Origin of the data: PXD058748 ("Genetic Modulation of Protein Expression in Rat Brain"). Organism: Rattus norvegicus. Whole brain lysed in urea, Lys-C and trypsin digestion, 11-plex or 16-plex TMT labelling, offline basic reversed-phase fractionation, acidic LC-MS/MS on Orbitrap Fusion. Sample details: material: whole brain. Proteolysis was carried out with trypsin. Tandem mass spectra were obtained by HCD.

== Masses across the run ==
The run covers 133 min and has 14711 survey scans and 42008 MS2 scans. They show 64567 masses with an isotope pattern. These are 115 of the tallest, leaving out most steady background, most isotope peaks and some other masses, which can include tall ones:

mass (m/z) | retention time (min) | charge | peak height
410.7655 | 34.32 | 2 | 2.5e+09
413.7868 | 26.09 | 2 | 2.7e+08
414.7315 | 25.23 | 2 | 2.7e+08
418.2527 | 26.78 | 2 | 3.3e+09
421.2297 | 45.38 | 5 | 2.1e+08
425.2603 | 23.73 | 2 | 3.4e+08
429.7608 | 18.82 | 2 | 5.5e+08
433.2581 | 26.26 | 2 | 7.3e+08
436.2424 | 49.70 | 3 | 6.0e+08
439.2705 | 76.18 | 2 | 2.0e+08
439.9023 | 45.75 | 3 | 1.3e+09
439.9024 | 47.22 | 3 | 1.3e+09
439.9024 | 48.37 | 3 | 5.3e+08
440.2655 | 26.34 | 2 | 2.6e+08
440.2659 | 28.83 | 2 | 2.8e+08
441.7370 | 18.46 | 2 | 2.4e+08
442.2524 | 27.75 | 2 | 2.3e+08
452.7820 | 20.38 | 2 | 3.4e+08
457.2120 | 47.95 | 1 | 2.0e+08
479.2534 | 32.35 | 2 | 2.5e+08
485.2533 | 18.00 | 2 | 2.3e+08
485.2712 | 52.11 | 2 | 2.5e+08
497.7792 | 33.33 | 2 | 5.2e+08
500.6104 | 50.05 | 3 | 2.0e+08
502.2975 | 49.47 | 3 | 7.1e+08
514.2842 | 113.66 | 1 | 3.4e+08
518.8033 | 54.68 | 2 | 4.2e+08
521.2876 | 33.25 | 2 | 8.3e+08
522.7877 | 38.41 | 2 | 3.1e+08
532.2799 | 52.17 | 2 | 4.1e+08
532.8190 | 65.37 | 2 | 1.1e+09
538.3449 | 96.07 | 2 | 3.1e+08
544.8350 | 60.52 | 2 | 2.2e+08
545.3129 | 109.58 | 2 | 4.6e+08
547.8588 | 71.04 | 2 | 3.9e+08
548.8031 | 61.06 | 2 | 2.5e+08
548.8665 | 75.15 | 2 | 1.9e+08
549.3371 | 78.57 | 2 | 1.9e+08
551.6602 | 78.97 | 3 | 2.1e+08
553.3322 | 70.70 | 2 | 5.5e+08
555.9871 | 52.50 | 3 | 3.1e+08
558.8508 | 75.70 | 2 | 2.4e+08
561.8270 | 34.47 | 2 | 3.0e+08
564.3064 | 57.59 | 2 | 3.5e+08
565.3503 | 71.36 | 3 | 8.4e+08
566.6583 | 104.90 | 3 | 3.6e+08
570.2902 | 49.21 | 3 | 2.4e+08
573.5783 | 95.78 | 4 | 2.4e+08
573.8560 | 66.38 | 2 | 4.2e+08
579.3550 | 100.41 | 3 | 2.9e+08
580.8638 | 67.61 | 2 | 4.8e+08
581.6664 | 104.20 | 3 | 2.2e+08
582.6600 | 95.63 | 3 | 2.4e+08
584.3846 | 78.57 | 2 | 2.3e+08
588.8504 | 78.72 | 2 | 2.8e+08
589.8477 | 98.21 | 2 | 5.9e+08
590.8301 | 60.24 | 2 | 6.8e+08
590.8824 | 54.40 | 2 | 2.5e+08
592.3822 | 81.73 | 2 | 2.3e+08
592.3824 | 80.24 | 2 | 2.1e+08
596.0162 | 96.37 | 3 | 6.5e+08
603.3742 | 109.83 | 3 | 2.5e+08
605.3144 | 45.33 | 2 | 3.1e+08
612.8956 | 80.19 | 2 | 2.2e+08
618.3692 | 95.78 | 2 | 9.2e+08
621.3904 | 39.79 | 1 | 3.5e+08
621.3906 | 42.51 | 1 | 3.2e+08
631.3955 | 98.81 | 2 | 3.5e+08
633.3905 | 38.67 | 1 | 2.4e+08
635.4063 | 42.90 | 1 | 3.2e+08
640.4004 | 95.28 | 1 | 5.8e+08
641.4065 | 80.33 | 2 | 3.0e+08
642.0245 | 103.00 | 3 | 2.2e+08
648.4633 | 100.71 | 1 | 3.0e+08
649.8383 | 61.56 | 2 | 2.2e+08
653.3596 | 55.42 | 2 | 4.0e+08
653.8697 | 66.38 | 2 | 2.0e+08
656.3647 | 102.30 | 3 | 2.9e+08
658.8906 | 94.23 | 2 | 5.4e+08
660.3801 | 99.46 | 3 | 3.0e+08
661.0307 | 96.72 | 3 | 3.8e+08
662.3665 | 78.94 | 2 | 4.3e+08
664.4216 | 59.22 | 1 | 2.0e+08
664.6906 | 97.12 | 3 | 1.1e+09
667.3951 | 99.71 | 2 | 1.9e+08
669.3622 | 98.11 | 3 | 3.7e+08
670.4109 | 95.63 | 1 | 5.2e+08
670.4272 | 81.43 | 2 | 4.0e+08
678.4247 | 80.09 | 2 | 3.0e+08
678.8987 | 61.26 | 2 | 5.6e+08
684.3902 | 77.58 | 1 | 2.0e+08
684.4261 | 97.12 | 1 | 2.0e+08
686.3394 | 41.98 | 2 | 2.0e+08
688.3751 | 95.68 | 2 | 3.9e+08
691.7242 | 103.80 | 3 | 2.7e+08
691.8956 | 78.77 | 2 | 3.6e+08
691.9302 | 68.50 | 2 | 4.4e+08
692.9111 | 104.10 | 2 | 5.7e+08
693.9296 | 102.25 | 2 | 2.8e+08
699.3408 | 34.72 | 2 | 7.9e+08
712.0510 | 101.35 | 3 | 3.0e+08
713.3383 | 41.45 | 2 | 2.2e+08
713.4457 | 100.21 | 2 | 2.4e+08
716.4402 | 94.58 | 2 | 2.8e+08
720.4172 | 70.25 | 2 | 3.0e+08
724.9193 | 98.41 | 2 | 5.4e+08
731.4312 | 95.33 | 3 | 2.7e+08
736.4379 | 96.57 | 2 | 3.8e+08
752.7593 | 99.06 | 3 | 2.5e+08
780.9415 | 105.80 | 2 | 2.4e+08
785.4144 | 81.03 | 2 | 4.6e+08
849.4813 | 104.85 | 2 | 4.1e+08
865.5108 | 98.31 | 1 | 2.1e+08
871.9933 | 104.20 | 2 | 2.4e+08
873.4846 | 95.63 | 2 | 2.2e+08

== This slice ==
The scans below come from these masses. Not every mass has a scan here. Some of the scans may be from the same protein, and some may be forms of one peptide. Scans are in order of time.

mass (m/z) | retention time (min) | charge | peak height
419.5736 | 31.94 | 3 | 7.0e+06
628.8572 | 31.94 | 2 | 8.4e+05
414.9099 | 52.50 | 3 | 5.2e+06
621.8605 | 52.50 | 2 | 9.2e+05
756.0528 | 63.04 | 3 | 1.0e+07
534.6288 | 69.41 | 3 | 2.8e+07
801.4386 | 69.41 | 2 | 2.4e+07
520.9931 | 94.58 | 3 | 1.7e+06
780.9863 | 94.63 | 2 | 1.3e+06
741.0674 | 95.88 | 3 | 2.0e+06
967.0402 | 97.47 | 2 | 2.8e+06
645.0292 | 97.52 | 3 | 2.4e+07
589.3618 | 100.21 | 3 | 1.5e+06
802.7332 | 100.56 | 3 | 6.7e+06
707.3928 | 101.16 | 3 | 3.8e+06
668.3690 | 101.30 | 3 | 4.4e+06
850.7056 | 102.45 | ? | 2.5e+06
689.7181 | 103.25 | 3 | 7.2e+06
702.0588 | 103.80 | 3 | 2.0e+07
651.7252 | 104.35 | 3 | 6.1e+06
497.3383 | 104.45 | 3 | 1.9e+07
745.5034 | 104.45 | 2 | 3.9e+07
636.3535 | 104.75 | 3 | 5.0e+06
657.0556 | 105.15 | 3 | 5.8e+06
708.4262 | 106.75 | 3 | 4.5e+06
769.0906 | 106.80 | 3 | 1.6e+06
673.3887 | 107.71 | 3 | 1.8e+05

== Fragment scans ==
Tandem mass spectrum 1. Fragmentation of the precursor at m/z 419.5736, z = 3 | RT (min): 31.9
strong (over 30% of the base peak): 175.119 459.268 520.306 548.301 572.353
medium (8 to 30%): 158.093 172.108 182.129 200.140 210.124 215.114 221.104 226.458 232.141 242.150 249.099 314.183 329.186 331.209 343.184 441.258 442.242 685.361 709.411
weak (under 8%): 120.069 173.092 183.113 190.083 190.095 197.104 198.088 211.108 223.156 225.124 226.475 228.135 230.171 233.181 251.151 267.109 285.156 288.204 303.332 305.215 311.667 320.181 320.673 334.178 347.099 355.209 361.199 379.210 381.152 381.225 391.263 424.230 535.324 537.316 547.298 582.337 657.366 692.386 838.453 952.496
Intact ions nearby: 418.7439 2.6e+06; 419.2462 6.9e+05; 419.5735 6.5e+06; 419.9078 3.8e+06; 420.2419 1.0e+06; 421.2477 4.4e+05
Fragment matches: y1 175.119 | y2 232.141 | y3 331.209 | y4 459.268 | y5 572.353 | y6 709.411 | y6²⁺ 355.209 | y7 838.453 | b2 548.301 | b3 685.361 | b3²⁺ 343.184 | y1-NH3 158.093 | y2-NH3 215.114 | y3-NH3 314.183 | y4-H2O 441.258 | y4-NH3 442.242 | y6-NH3 692.386 | b3-H2O²⁺ 334.178 | a1 391.263 | a2 520.306 | a3 657.366 | internal-QV-CO 200.140 | internal-HI-CO 223.156 | internal-QV 228.135 | internal-IQ 242.150 | internal-EH-H2O 249.099 | internal-HI 251.151 | internal-EH 267.109 | internal-QVG 285.156 | internal-HIQ 379.210 | cleaved tag 305.215
First choice: [+304.2071]-NEHIQVGR
Conf.: near certain
Protein: DnaJ homolog subfamily C member 10 (Dnajc10, Q498R3)

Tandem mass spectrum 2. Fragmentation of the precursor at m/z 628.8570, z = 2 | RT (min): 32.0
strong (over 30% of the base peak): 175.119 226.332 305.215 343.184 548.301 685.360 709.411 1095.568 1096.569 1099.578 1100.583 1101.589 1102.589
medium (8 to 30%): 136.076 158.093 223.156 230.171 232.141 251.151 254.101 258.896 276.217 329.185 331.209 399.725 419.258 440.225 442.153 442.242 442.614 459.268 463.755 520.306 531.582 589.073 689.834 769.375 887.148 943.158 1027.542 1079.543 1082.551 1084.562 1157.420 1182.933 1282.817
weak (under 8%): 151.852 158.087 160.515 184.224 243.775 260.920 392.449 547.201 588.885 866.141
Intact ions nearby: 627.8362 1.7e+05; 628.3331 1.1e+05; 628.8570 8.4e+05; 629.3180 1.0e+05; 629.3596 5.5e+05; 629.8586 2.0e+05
Same neutral mass as scan 1, at another charge and at about the same time. The peaks in common include scan 1's b2, b3, y1, y2, y3, y4 and y6.
Fragment matches: y1 175.119 | y2 232.141 | y3 331.209 | y4 459.268 | y6 709.411 | b1 419.258 | b2 548.301 | b3 685.360 | b4²⁺ 399.725 | b5²⁺ 463.755 | y1-NH3 158.093 | y4-NH3 442.242 | a2 520.306 | cleaved tag 305.215
First choice: [+304.2071]-NEHIQVGR
Conf.: near certain
Protein: DnaJ homolog subfamily C member 10 (Dnajc10, Q498R3)

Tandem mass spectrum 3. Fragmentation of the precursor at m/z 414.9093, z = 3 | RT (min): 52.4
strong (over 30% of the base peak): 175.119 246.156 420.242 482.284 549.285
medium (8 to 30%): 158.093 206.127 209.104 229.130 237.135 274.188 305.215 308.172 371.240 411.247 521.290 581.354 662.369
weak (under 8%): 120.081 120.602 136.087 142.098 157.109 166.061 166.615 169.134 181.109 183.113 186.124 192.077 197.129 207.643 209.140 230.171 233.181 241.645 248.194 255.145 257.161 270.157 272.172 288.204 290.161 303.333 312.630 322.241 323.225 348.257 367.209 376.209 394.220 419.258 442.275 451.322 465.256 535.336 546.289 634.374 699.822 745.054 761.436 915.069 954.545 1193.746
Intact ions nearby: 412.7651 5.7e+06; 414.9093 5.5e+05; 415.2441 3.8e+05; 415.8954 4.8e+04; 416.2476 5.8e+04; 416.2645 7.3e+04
Fragment matches: y1 175.119 | y2 274.188 | y3 411.247 | y3²⁺ 206.127 | y4 482.284 | y4²⁺ 241.645 | y5 581.354 | b1 420.242 | b2 549.285 | b3 662.369 | b4 761.436 | y1-H2O 157.109 | y1-NH3 158.093 | y2-NH3 257.161 | y3-NH3 394.220 | y4-NH3 465.256 | a2 521.290 | a3 634.374 | internal-AH-CO 181.109 | internal-AH 209.104 | internal-HV-CO 209.140 | internal-HV 237.135 | internal-VAH 308.172 | cleaved tag 305.215
First choice: [+304.2071]-DEIVAHVR
Conf.: near certain
Protein: Complex I intermediate-associated protein 30, mitochondrial (Ndufaf1, A6HPG9)

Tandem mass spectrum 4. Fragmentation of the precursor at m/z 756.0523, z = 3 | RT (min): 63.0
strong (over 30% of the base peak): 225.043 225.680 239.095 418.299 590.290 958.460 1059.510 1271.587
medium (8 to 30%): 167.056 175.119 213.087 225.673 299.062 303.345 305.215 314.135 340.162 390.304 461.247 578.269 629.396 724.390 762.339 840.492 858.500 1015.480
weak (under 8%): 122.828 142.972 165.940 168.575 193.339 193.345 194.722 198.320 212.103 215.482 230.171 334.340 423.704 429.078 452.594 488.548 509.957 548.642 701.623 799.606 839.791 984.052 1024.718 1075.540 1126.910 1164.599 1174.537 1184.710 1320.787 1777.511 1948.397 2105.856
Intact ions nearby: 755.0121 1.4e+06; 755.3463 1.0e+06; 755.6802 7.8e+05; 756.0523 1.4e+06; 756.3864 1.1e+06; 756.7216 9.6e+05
Fragment matches: y1 175.119 | y4 461.247 | y5 590.290 | y7 762.339 | y9 958.460 | y10 1059.510 | y11 1174.537 | y12 1271.587 | b1 418.299 | b3 629.396 | b5 858.500 | b5-H2O 840.492 | a1 390.304 | internal-PN 212.103 | internal-PD 213.087 | internal-PDT 314.135 | internal-PNQ 340.162 | internal-PNQTH 578.269 | cleaved tag 305.215
First choice: [+304.2071]-LPNQTHPDTPVGDESQAR
Conf.: near certain
Protein: Serine--tRNA ligase, mitochondrial (Sars2, D3ZM09)

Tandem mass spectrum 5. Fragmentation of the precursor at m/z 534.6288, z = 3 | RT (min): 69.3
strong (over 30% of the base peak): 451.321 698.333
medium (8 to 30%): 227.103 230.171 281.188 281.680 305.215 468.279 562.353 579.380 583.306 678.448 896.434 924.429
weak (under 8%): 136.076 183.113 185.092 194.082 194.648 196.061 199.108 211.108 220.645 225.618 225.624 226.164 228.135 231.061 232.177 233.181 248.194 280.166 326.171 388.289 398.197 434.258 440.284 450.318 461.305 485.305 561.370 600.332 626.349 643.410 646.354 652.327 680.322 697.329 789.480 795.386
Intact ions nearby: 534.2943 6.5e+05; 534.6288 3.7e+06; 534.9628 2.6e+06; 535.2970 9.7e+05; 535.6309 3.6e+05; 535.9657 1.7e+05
Fragment matches: y1 451.321 | y1²⁺ 226.164 | y2 579.380 | y3 678.448 | b1 468.279 | b2 583.306 | b3 698.333 | b4 795.386 | b5 924.429 | y2-H2O 561.370 | y2-NH3 562.353 | y2-NH3²⁺ 281.680 | y4-H2O 789.480 | b3-H2O 680.322 | a1 440.284 | a5 896.434 | internal-PE-CO 199.108 | internal-PE 227.103 | internal-VQ 228.135 | internal-DD 231.061 | internal-PEV 326.171 | immonium Y 136.076 | cleaved tag 305.215
First choice: [+304.2071]-YDDPEVQK[+304.2071]
Conf.: near certain
Protein: Stress-70 protein, mitochondrial (Hspa9, P48721)

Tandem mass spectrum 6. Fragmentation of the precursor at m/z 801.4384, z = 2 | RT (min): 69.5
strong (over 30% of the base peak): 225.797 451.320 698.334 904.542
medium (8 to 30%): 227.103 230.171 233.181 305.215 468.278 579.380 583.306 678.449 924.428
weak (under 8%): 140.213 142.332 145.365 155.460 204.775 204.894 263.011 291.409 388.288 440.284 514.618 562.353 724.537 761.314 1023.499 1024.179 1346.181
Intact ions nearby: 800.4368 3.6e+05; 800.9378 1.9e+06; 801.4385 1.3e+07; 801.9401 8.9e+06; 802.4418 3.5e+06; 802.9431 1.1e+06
Same neutral mass as scan 5, in a different charge state and at about the same time. The peaks in common include scan 5's b1, b2, b3, b5, y1, y2 and y3.
Fragment matches: y1 451.320 | y2 579.380 | y3 678.449 | y5 904.542 | b1 468.278 | b2 583.306 | b3 698.334 | b5 924.428 | b6 1023.499 | y2-NH3 562.353 | a1 440.284 | internal-PE 227.103 | cleaved tag 305.215
First choice: [+304.2071]-YDDPEVQK[+304.2071]
Conf.: near certain
Protein: Stress-70 protein, mitochondrial (Hspa9, P48721)

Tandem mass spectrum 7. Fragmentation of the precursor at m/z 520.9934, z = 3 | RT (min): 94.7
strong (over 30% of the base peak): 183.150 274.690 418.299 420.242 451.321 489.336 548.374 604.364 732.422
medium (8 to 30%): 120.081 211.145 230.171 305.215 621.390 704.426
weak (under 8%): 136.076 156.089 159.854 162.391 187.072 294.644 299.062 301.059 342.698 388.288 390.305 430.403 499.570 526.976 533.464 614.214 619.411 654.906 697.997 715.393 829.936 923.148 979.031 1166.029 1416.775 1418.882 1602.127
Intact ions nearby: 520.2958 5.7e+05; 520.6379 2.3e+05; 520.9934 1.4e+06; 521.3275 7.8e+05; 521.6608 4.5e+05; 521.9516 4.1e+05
Fragment matches: y1 451.321 | y2 548.374 | y2²⁺ 274.690 | y3 619.411 | b1 418.299 | b2 489.336 | b3 604.364 | b4 732.422 | b4-NH3 715.393 | a1 390.305 | a4 704.426 | internal-PL-CO 183.150 | internal-AD 187.072 | internal-PL 211.145 | cleaved tag 305.215
First choice: [+304.2071]-LADQPLAPK[+304.2071]
Conf.: near certain
Protein: Ubiquitin-like 7 (Ubl7, A0A8I5ZWS3)

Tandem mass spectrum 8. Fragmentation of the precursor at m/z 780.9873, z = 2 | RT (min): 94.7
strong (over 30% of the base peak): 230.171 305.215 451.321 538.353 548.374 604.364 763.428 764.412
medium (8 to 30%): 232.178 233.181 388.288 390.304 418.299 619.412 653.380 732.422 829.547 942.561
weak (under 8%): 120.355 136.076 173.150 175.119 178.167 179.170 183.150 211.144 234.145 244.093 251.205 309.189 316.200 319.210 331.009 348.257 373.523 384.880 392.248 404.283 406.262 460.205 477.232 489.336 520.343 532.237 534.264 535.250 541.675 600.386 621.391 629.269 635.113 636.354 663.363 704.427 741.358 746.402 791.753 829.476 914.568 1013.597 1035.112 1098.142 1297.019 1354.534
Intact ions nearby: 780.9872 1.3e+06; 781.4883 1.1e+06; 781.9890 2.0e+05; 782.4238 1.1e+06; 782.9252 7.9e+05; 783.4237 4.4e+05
The same neutral mass as scan 7, in a different charge state and at about the same time. The peaks in common include scan 7's b1, b2, b3, b4, y1, y2 and y3.
Fragment matches: y1 451.321 | y2 548.374 | y3 619.412 | y5 829.547 | b1 418.299 | b2 489.336 | b3 604.364 | b4 732.422 | b5 829.476 | b6 942.561 | b7 1013.597 | a1 390.304 | a4 704.427 | a6 914.568 | cleaved tag 305.215
First choice: [+304.2071]-LADQPLAPK[+304.2071]
Conf.: near certain
Protein: Ubiquitin-like 7 (Ubl7, A0A8I5ZWS3)

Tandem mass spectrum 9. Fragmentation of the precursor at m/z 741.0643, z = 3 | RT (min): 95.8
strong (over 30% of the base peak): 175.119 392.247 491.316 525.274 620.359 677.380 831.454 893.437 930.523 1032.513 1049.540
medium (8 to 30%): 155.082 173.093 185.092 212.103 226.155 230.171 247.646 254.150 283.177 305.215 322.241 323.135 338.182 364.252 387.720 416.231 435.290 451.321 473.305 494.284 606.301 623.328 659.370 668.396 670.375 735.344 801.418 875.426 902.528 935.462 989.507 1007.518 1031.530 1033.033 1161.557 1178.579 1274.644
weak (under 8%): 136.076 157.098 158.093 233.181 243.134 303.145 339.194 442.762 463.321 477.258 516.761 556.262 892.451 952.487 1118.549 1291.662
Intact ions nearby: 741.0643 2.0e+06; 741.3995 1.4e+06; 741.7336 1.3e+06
Fragment matches: y1 175.119 | y3 494.284 | y3²⁺ 247.646 | y4 623.328 | y7 952.487 | y8 1049.540 | y8²⁺ 525.274 | y9 1178.579 | y10 1291.662 | y14²⁺ 801.418 | b1 392.247 | b2 491.316 | b3 620.359 | b4 677.380 | b6 831.454 | b7 930.523 | y1-NH3 158.093 | y3-NH3 477.258 | y4-NH3 606.301 | y5-NH3 735.344 | y7-NH3 935.462 | y8-H2O 1031.530 | y8-NH3 1032.513 | y8-NH3²⁺ 516.761 | y9-NH3 1161.557 | y10-NH3 1274.644 | b2-H2O 473.305 | b4-H2O 659.370 | a1 364.252 | a2 463.321 | a7 902.528 | internal-GP 155.082 | internal-GV 157.098 | internal-PS 185.092 | internal-GPG 212.103 | internal-LE 243.134 | internal-PGV 254.150 | internal-PSLEE 556.262 | immonium Y 136.076 | cleaved tag 305.215
First choice: [+304.2071]-SVEGPGVLEPSLEEYRR
Conf.: near certain
Protein: Family with sequence similarity 171, member A2 (Fam171a2, D3ZT47)

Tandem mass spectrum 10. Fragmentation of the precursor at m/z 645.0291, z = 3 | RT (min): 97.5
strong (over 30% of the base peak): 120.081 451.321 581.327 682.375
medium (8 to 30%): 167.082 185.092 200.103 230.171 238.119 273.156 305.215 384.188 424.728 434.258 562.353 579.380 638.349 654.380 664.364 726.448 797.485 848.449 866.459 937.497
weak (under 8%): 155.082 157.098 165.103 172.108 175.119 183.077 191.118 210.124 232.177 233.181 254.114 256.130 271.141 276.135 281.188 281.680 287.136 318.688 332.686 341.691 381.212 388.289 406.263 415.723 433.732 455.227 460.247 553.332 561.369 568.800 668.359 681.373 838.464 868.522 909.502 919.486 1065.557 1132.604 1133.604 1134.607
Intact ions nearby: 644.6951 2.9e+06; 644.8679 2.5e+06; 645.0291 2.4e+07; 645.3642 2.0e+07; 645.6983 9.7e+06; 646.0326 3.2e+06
Fragment matches: y1 451.321 | y2 579.380 | y3 726.448 | y4 797.485 | y5 868.522 | b1 434.258 | b2 581.327 | b3 682.375 | b5 866.459 | b6 937.497 | b7 1065.557 | y2-H2O 561.369 | y2-NH3 562.353 | y2-NH3²⁺ 281.680 | b3-H2O 664.364 | b5-H2O 848.449 | b6-H2O 919.486 | a1 406.263 | a2 553.332 | a3 654.380 | a5 838.464 | a6 909.502 | internal-PS-CO 157.098 | internal-PS-H2O 167.082 | internal-AQ-CO 172.108 | internal-PS 185.092 | internal-AQ 200.103 | internal-PSA-H2O 238.119 | internal-PSA 256.130 | internal-AQA 271.141 | internal-FQ 276.135 | internal-SAQ 287.136 | internal-PSAQ 384.188 | internal-PSAQA 455.227 | immonium F 120.081 | cleaved tag 305.215
First choice: [+304.2071]-EFTPSAQAAFQK[+304.2071]
Conf.: near certain
Protein: a variant or close relative of Hemoglobin subunit beta-1 (Hbb, P02091)

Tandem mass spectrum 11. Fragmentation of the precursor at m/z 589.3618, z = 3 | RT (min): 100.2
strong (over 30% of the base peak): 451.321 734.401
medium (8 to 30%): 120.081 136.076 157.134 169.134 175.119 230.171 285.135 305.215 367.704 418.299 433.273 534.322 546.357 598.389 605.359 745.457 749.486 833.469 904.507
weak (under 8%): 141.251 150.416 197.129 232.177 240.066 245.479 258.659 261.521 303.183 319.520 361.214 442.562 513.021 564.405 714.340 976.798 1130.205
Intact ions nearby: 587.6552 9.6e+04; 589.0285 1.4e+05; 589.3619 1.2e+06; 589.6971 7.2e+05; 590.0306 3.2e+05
Fragment matches: y1 451.321 | y2 564.405 | y4 749.486 | b1 433.273 | b2 534.322 | b3 605.359 | b4 734.401 | b5 833.469 | b6 904.507 | cleaved tag 305.215
First choice: [+304.2071]-QTAEVALANLK[+304.2071]
Conf.: near certain
Protein: BICD cargo adaptor 1 (Bicd1, A0A8I5ZKI9)

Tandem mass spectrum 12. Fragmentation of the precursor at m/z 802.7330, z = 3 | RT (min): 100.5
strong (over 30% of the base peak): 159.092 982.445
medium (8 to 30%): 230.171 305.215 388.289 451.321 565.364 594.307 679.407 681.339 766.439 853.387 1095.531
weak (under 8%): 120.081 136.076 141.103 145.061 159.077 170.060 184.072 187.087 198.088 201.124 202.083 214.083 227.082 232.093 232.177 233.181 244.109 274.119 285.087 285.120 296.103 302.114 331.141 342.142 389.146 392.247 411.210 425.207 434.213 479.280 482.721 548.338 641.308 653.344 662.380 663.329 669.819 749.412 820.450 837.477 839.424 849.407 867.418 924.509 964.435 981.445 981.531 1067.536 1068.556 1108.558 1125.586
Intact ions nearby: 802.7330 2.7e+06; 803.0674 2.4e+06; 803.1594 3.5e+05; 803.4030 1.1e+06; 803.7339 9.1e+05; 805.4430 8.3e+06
Fragment matches: y1 451.321 | y2 565.364 | y3 679.407 | y4 766.439 | y5 837.477 | y6 924.509 | y7 981.531 | y8 1068.556 | y9 1125.586 | b1 392.247 | b2 479.280 | b3 594.307 | b4 681.339 | b5 867.418 | b6 982.445 | b7 1095.531 | y2-NH3 548.338 | y3-NH3 662.380 | y4-NH3 749.412 | y5-NH3 820.450 | y9-NH3 1108.558 | b4-H2O 663.329 | b5-H2O 849.407 | b6-H2O 964.435 | a4 653.344 | a5 839.424 | a7 1067.536 | internal-GS 145.061 | internal-SA 159.077 | internal-SN-H2O 184.072 | internal-SN 202.083 | internal-SGS-H2O 214.083 | internal-SGS 232.093 | internal-WG 244.109 | internal-SW 274.119 | internal-WD 302.114 | internal-WGS 331.141 | internal-DSW 389.146 | immonium W 159.092 | cleaved tag 305.215
First choice: [+304.2071]-SSDSWDIWGSGSASNNK[+304.2071]
Conf.: near certain
Protein: ADP-ribosylation factor GTPase-activating protein 1 (Arfgap1, Q62848)

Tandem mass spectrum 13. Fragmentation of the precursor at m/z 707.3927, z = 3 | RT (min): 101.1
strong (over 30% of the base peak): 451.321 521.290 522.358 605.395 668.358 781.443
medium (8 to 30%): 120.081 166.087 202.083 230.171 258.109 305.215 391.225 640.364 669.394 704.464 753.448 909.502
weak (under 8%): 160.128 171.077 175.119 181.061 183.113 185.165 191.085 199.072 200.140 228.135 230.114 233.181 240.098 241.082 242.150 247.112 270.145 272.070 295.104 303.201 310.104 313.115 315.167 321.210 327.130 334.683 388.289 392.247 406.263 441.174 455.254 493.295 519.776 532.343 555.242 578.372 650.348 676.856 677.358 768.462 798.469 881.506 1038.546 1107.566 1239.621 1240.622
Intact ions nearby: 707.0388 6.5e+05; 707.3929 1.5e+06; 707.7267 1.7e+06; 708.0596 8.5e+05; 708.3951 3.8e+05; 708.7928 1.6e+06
Fragment matches: y1 451.321 | y2 522.358 | y3 669.394 | y4 768.462 | b1 392.247 | b2 521.290 | b3 668.358 | b4 781.443 | b5 909.502 | b6 1038.546 | b8 1239.621 | y3-CH4SO 605.395 | y4-CH4SO 704.464 | b3-H2O 650.348 | b7-H2O 1107.566 | a2 493.295 | a3 640.364 | a4 753.448 | a5 881.506 | internal-NL-CO 200.140 | internal-SN 202.083 | internal-NL 228.135 | internal-QE-CO 230.114 | internal-QE-H2O 240.098 | internal-LQ 242.150 | internal-VM[+15.9949] 247.112 | internal-QE 258.109 | internal-SNL 315.167 | immonium F 120.081 | cleaved tag 305.215 | b8 isotope 1240.622
First choice: [+304.2071]-SEFLQESNLVM[+15.9949]AK[+304.2071]
Conf.: near certain
Protein: Tetratricopeptide repeat protein 7B (Ttc7b, A0A8I6A7F1)

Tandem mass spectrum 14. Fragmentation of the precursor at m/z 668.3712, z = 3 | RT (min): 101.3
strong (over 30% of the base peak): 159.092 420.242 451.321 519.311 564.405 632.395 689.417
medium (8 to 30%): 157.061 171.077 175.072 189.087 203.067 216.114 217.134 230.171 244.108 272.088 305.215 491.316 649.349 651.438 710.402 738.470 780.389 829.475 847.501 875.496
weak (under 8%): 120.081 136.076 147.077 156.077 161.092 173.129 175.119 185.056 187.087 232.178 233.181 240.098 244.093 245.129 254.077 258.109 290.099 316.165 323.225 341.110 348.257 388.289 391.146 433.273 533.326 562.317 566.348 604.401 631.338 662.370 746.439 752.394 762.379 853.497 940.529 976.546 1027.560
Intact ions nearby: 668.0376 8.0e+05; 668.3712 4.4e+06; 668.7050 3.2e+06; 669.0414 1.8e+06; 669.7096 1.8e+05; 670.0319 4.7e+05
Fragment matches: y1 451.321 | y2 564.405 | y3 651.438 | y4 738.470 | y5 853.497 | y6 940.529 | y7 1027.560 | b1 420.242 | b2 519.311 | b3 632.395 | b4 689.417 | b5 875.496 | b6 976.546 | a2 491.316 | a3 604.401 | a5 847.501 | precursor-H2O³⁺ 662.370 | internal-SS-CO 147.077 | internal-SS-H2O 157.061 | internal-TS-CO 161.092 | internal-TS-H2O 171.077 | internal-SS 175.072 | internal-SD-H2O 185.056 | internal-TS 189.087 | internal-SD 203.067 | internal-GW-CO 216.114 | internal-GW 244.108 | internal-SSD-H2O 272.088 | internal-SSD 290.099 | internal-TSSD 391.146 | immonium W 159.092 | cleaved tag 305.215
First choice: [+304.2071]-DVIGWTSSDSSLK[+304.2071]
Conf.: near certain
Protein: Signal-induced proliferation-associated 1-like protein 1 (Sipa1l1, O35412)

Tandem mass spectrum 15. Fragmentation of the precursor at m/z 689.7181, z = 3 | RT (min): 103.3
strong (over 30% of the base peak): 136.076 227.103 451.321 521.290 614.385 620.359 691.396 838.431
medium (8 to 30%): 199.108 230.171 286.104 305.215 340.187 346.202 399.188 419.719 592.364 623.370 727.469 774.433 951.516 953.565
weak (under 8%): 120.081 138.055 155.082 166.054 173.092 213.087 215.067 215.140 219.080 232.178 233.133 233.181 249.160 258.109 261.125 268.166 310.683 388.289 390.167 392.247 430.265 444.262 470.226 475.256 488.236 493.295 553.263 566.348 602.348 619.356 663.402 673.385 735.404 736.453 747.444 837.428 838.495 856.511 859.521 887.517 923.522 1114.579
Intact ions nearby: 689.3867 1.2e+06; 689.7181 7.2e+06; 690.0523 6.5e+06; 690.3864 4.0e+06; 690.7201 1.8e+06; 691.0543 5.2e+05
Fragment matches: y1 451.321 | y2 614.385 | y3 727.469 | y4 856.511 | y5 953.565 | b1 392.247 | b2 521.290 | b3 620.359 | b4 691.396 | b5 838.431 | b6 951.516 | b7 1114.579 | y4-H2O 838.495 | b3-H2O 602.348 | b4-H2O 673.385 | b5-CH4SO 774.433 | b6-CH4SO 887.517 | a2 493.295 | a3 592.364 | a4 663.402 | a6 923.522 | internal-PE-CO 199.108 | internal-AM[+15.9949] 219.080 | internal-PE 227.103 | internal-M[+15.9949]L-CO 233.133 | internal-M[+15.9949]L 261.125 | internal-PEL 340.187 | internal-YPE 390.167 | immonium Y 136.076 | cleaved tag 305.215
First choice: [+304.2071]-SEVAM[+15.9949]LYPELYK[+304.2071]
Conf.: near certain
Protein: Phospholipid-transporting ATPase (Atp9a, A0A8I6GI47)

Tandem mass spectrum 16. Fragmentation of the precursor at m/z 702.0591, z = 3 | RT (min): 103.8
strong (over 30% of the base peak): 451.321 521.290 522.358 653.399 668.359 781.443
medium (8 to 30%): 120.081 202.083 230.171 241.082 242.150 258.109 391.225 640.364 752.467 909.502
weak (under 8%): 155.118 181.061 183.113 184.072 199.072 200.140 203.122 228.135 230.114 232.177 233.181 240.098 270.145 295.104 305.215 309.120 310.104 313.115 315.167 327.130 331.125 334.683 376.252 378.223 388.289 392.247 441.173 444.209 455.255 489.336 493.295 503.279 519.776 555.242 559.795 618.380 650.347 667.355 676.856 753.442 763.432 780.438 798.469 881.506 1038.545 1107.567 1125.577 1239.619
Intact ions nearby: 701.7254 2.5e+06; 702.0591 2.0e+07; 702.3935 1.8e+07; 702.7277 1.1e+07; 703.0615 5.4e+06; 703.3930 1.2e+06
Against scan 13, the neutral mass is about 16.00 Da lighter. The peaks in common include scan 13's b2, b3, b4, b5, b6, b8, y1 and y2. Moved by the same mass: scan 13's y3 to 653.399, y4 to 752.467.
Fragment matches: y1 451.321 | y2 522.358 | y3 653.399 | y4 752.467 | b1 392.247 | b2 521.290 | b3 668.359 | b4 781.443 | b5 909.502 | b6 1038.545 | b7 1125.577 | b8 1239.619 | b2-H2O 503.279 | b3-H2O 650.347 | b4-H2O 763.432 | b7-H2O 1107.567 | a2 493.295 | a3 640.364 | a5 881.506 | internal-SN-H2O 184.072 | internal-NL-CO 200.140 | internal-SN 202.083 | internal-NL 228.135 | internal-QE-CO 230.114 | internal-QE-H2O 240.098 | internal-LQ 242.150 | internal-QE 258.109 | internal-ESN-H2O 313.115 | internal-SNL 315.167 | internal-ESN 331.125 | internal-ESNL 444.209 | immonium F 120.081 | cleaved tag 305.215
First choice: [+304.2071]-SEFLQESNLVMAK[+304.2071]
Conf.: near certain
Protein: Tetratricopeptide repeat protein 7B (Ttc7b, A0A8I6A7F1)

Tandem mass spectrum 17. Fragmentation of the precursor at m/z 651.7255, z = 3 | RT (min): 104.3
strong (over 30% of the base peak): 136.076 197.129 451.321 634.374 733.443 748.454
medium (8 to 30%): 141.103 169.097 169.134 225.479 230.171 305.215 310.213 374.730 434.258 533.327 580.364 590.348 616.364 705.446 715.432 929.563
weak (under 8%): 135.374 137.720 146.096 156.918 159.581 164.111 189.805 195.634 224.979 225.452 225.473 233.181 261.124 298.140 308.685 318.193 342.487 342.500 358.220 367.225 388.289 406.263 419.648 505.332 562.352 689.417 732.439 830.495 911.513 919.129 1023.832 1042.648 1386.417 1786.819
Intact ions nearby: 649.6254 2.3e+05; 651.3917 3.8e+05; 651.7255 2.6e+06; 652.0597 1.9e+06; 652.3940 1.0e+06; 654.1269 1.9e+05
Fragment matches: y1 451.321 | y2 580.364 | y4 748.454 | y4²⁺ 374.730 | y5 911.513 | b1 434.258 | b2 533.327 | b3 634.374 | b4 733.443 | b5 830.495 | b6 929.563 | b7 1042.648 | y2-H2O 562.352 | b3-H2O 616.364 | b4-H2O 715.432 | a1 406.263 | a2 505.332 | a4 705.446 | internal-PA-CO 141.103 | internal-PA 169.097 | internal-VP-CO 169.134 | internal-VP 197.129 | internal-YP 261.124 | internal-PAE 298.140 | internal-PVL 310.213 | immonium Y 136.076 | cleaved tag 305.215
First choice: [+304.2071]-EVTVPVLYPAEK[+304.2071]
Conf.: near certain
Protein: Cell surface glycoprotein MUC18 (Mcam, Q9EPF2)

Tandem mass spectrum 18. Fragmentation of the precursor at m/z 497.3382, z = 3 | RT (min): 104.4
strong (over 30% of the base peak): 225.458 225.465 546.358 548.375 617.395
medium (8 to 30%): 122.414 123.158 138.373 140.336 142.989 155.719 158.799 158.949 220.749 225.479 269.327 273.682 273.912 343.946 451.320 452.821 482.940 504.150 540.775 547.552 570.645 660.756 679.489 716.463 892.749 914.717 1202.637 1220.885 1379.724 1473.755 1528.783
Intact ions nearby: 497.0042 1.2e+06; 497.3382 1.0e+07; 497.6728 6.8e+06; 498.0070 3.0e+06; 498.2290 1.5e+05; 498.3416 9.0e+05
Fragment matches: y1 451.320 | y2 548.375 | b2 546.358 | b3 617.395
First choice: [+304.2071]-QLAILVPK[+304.2071]
Conf.: very likely
Protein: LRRGT00146 (Q6QI62)

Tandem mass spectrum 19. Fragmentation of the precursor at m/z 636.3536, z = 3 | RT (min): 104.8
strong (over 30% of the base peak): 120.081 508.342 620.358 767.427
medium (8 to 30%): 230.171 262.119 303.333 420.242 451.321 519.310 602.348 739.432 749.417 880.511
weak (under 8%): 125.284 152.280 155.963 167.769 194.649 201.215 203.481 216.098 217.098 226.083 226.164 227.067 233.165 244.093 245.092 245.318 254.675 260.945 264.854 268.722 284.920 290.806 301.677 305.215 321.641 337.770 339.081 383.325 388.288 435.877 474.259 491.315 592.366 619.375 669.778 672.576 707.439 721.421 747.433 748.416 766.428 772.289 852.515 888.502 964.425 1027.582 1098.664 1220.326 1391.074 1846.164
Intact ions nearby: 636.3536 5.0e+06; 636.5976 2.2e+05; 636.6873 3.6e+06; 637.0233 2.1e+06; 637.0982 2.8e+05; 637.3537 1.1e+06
Fragment matches: y1 451.321 | y1²⁺ 226.164 | y2 508.342 | y2²⁺ 254.675 | y4 766.428 | b1 420.242 | b2 519.310 | b3 620.358 | b4 767.427 | b5 880.511 | b6 1027.582 | y3-H2O 619.375 | y4-H2O 748.416 | b3-H2O 602.348 | b4-H2O 749.417 | a2 491.315 | a3 592.366 | a4 739.432 | a5 852.515 | internal-NE-CO 216.098 | internal-NE-H2O 226.083 | internal-NE 244.093 | internal-FN 262.119 | immonium F 120.081 | cleaved tag 305.215
First choice: [+304.2071]-DVTFLFNEEGK[+304.2071]
Conf.: near certain
Protein: E3 ubiquitin-protein ligase UBR4 (Ubr4, Q2TL32)

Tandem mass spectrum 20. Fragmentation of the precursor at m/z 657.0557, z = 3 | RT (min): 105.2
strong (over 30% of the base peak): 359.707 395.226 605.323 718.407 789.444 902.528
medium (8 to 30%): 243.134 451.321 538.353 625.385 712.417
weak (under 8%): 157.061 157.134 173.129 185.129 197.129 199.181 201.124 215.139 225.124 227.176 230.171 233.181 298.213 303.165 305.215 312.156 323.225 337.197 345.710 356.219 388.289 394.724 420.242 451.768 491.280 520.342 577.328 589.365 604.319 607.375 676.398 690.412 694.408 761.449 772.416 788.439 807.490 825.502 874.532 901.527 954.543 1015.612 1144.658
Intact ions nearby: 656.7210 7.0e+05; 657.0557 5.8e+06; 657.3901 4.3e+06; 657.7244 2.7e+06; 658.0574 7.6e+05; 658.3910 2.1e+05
Fragment matches: y1 451.321 | y2 538.353 | y3 625.385 | y4 712.417 | y5 825.502 | y6 954.543 | b1 420.242 | b2 491.280 | b3 605.323 | b4 718.407 | b5 789.444 | b6 902.528 | b7 1015.612 | b8 1144.658 | y2-H2O 520.342 | y3-H2O 607.375 | y4-H2O 694.408 | y5-H2O 807.490 | b5-NH3 772.416 | a3 577.328 | a4 690.412 | a5 761.449 | a6 874.532 | internal-IA-CO 157.134 | internal-LS-CO 173.129 | internal-IA 185.129 | internal-LL-CO 199.181 | internal-LS 201.124 | internal-LE-CO 215.139 | internal-LE-H2O 225.124 | internal-LL 227.176 | internal-LE 243.134 | internal-IAL 298.213 | internal-LLE 356.219 | cleaved tag 305.215
First choice: [+304.2071]-DANIALLELSSSK[+304.2071]
Conf.: near certain
Protein: ELKS/Rab6-interacting/CAST family member 1 (Erc1, Q811U3)

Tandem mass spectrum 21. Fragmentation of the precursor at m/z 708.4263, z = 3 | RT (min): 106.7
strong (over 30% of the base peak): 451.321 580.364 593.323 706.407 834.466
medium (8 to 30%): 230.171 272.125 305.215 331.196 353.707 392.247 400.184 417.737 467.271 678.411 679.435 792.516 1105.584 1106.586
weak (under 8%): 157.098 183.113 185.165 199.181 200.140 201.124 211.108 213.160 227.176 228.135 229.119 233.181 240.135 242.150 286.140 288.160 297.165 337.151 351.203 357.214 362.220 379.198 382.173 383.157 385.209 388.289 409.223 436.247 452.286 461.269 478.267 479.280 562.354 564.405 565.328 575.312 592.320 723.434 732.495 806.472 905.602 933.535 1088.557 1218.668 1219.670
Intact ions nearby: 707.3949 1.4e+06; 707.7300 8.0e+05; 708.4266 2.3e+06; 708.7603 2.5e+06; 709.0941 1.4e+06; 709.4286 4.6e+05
Fragment matches: y1 451.321 | y2 580.364 | y3 679.435 | y4 792.516 | y5 905.602 | b1 392.247 | b2 479.280 | b3 593.323 | b4 706.407 | b5 834.466 | b6 933.535 | b8 1105.584 | b9 1218.668 | y2-H2O 562.354 | b2-H2O 461.269 | b3-H2O 575.312 | b8-NH3 1088.557 | a3 565.328 | a4 678.411 | a5 806.472 | internal-VG 157.098 | internal-LV-CO 185.165 | internal-LI-CO 199.181 | internal-NI-CO 200.140 | internal-DL-CO 201.124 | internal-LV 213.160 | internal-LI 227.176 | internal-NI 228.135 | internal-DL 229.119 | internal-IQ 242.150 | internal-VGD 272.125 | internal-GDL 286.140 | internal-VGDL 385.209 | internal-QVGD 400.184 | cleaved tag 305.215 | b8 isotope 1106.586 | b9 isotope 1219.670
First choice: [+304.2071]-SSNIQVGDLILVEK[+304.2071]
Conf.: near certain
Protein: Phospholipid-transporting ATPase (Atp9a, A0A8I6GI47)

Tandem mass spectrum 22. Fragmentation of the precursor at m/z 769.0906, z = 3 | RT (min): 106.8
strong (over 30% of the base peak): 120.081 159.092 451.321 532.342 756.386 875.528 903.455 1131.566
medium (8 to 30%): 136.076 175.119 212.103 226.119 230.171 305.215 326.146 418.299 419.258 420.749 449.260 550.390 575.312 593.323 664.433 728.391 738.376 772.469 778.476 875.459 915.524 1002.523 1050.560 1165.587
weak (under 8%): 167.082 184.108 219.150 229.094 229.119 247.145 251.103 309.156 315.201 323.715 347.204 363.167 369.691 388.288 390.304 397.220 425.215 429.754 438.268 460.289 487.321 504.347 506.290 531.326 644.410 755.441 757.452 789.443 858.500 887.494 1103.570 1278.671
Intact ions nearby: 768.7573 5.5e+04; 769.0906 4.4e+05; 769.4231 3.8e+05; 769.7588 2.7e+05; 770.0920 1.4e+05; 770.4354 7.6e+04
Fragment matches: y1 451.321 | y2 550.390 | y3 664.433 | y4 778.476 | y5 875.528 | y5²⁺ 438.268 | b1 419.258 | b2 506.290 | b3 593.323 | b4 756.386 | b5 903.455 | b6 1002.523 | b7 1131.566 | y5-NH3 858.500 | y5-NH3²⁺ 429.754 | b3-H2O 575.312 | b4-H2O 738.376 | a4 728.391 | a5 875.459 | a7 1103.570 | internal-PN-CO 184.108 | internal-PN 212.103 | internal-FV-CO 219.150 | internal-NN 229.094 | internal-VE 229.119 | internal-FV 247.145 | internal-SY 251.103 | internal-PNN 326.146 | internal-PNNV 425.215 | immonium F 120.081 | immonium Y 136.076 | immonium W 159.092 | cleaved tag 305.215
First choice: [+304.2071]-NSSYFVEWIPNNVK[+304.2071]
Conf.: near certain
Protein: Tubulin beta-4B chain (Tubb4b, Q6P9T8) (or a close relative)

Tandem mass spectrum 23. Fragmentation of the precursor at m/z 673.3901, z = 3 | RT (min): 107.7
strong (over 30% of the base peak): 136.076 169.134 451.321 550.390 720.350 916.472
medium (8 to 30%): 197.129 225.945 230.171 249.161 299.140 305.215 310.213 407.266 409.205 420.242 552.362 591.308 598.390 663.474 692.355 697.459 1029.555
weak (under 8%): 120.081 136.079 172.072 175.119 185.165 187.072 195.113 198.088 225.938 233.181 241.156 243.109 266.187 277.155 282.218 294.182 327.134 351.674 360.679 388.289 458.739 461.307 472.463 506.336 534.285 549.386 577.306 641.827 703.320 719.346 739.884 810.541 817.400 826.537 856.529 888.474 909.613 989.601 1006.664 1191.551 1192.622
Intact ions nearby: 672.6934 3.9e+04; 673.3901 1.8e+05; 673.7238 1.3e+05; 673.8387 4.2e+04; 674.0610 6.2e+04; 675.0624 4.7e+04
Fragment matches: y1 451.321 | y2 550.390 | y3 663.474 | y4 826.537 | y5 989.601 | b1 420.242 | b2 534.285 | b3 591.308 | b4 720.350 | b5 817.400 | b6 916.472 | b7 1029.555 | b8 1192.622 | b4-NH3 703.320 | a4 692.355 | a6 888.474 | internal-PV-CO 169.134 | internal-NG 172.072 | internal-GE 187.072 | internal-PV 197.129 | internal-IY-CO 249.161 | internal-IY 277.155 | internal-YY-CO 299.140 | internal-PVI 310.213 | internal-YY 327.134 | immonium Y 136.076 | cleaved tag 305.215
First choice: [+304.2071]-DNGEPVIYYLVK[+304.2071]
Conf.: near certain
Protein: Chromodomain-helicase-DNA-binding protein 8 (Chd8, Q9JIX5)

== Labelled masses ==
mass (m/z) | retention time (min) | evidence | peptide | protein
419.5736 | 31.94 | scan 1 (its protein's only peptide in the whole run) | [+304.2071]-NEHIQVGR | Dnajc10 (rests on one peptide)
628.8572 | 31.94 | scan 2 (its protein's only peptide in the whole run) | [+304.2071]-NEHIQVGR | Dnajc10 (rests on one peptide)
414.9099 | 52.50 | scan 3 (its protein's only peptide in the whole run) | [+304.2071]-DEIVAHVR | Ndufaf1 (rests on one peptide)
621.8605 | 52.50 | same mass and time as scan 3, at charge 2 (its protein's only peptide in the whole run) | [+304.2071]-DEIVAHVR | Ndufaf1 (rests on one peptide)
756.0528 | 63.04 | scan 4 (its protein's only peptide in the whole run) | [+304.2071]-LPNQTHPDTPVGDESQAR | Sars2 (rests on one peptide)
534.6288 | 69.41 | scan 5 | [+304.2071]-YDDPEVQK[+304.2071] | Hspa9
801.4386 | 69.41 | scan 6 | [+304.2071]-YDDPEVQK[+304.2071] | Hspa9
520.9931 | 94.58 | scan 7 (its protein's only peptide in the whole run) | [+304.2071]-LADQPLAPK[+304.2071] | Ubl7 (rests on one peptide)
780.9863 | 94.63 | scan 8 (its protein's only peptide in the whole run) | [+304.2071]-LADQPLAPK[+304.2071] | Ubl7 (rests on one peptide)
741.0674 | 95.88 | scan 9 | [+304.2071]-SVEGPGVLEPSLEEYRR | Fam171a2
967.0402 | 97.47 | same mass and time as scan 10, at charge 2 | [+304.2071]-EFTPSAQAAFQK[+304.2071] | a variant or close relative of Hbb
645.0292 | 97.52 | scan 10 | [+304.2071]-EFTPSAQAAFQK[+304.2071] | a variant or close relative of Hbb
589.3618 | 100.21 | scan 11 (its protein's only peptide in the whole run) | [+304.2071]-QTAEVALANLK[+304.2071] | Bicd1 (rests on one peptide)
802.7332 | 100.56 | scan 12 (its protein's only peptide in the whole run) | [+304.2071]-SSDSWDIWGSGSASNNK[+304.2071] | Arfgap1 (rests on one peptide)
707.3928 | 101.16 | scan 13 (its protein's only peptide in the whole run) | [+304.2071]-SEFLQESNLVM[+15.9949]AK[+304.2071] | Ttc7b (rests on one peptide)
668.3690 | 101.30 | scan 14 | [+304.2071]-DVIGWTSSDSSLK[+304.2071] | Sipa1l1
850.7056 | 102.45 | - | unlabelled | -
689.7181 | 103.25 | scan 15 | [+304.2071]-SEVAM[+15.9949]LYPELYK[+304.2071] | Atp9a
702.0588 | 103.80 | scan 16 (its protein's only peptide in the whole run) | [+304.2071]-SEFLQESNLVMAK[+304.2071] | Ttc7b (rests on one peptide)
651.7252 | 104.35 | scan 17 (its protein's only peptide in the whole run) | [+304.2071]-EVTVPVLYPAEK[+304.2071] | Mcam (rests on one peptide)
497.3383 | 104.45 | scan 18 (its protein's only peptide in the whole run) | [+304.2071]-QLAILVPK[+304.2071] | LRRGT00146 (Q6QI62) (rests on one peptide)
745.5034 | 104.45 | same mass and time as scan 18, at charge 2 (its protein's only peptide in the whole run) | [+304.2071]-QLAILVPK[+304.2071] | LRRGT00146 (Q6QI62) (rests on one peptide)
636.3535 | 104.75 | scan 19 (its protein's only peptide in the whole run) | [+304.2071]-DVTFLFNEEGK[+304.2071] | Ubr4 (rests on one peptide)
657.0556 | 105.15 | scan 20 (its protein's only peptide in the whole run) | [+304.2071]-DANIALLELSSSK[+304.2071] | Erc1 (rests on one peptide)
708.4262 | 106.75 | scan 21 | [+304.2071]-SSNIQVGDLILVEK[+304.2071] | Atp9a
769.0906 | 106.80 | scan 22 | [+304.2071]-NSSYFVEWIPNNVK[+304.2071] | Tubb4b (or a close relative)
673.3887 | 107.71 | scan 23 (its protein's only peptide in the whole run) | [+304.2071]-DNGEPVIYYLVK[+304.2071] | Chd8 (rests on one peptide)

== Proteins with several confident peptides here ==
- Scans 15 and 21: 2 peptides of Phospholipid-transporting ATPase (Atp9a, A0A8I6GI47). These scans cover residues 210-223 and 958-969 of its 1105 residues.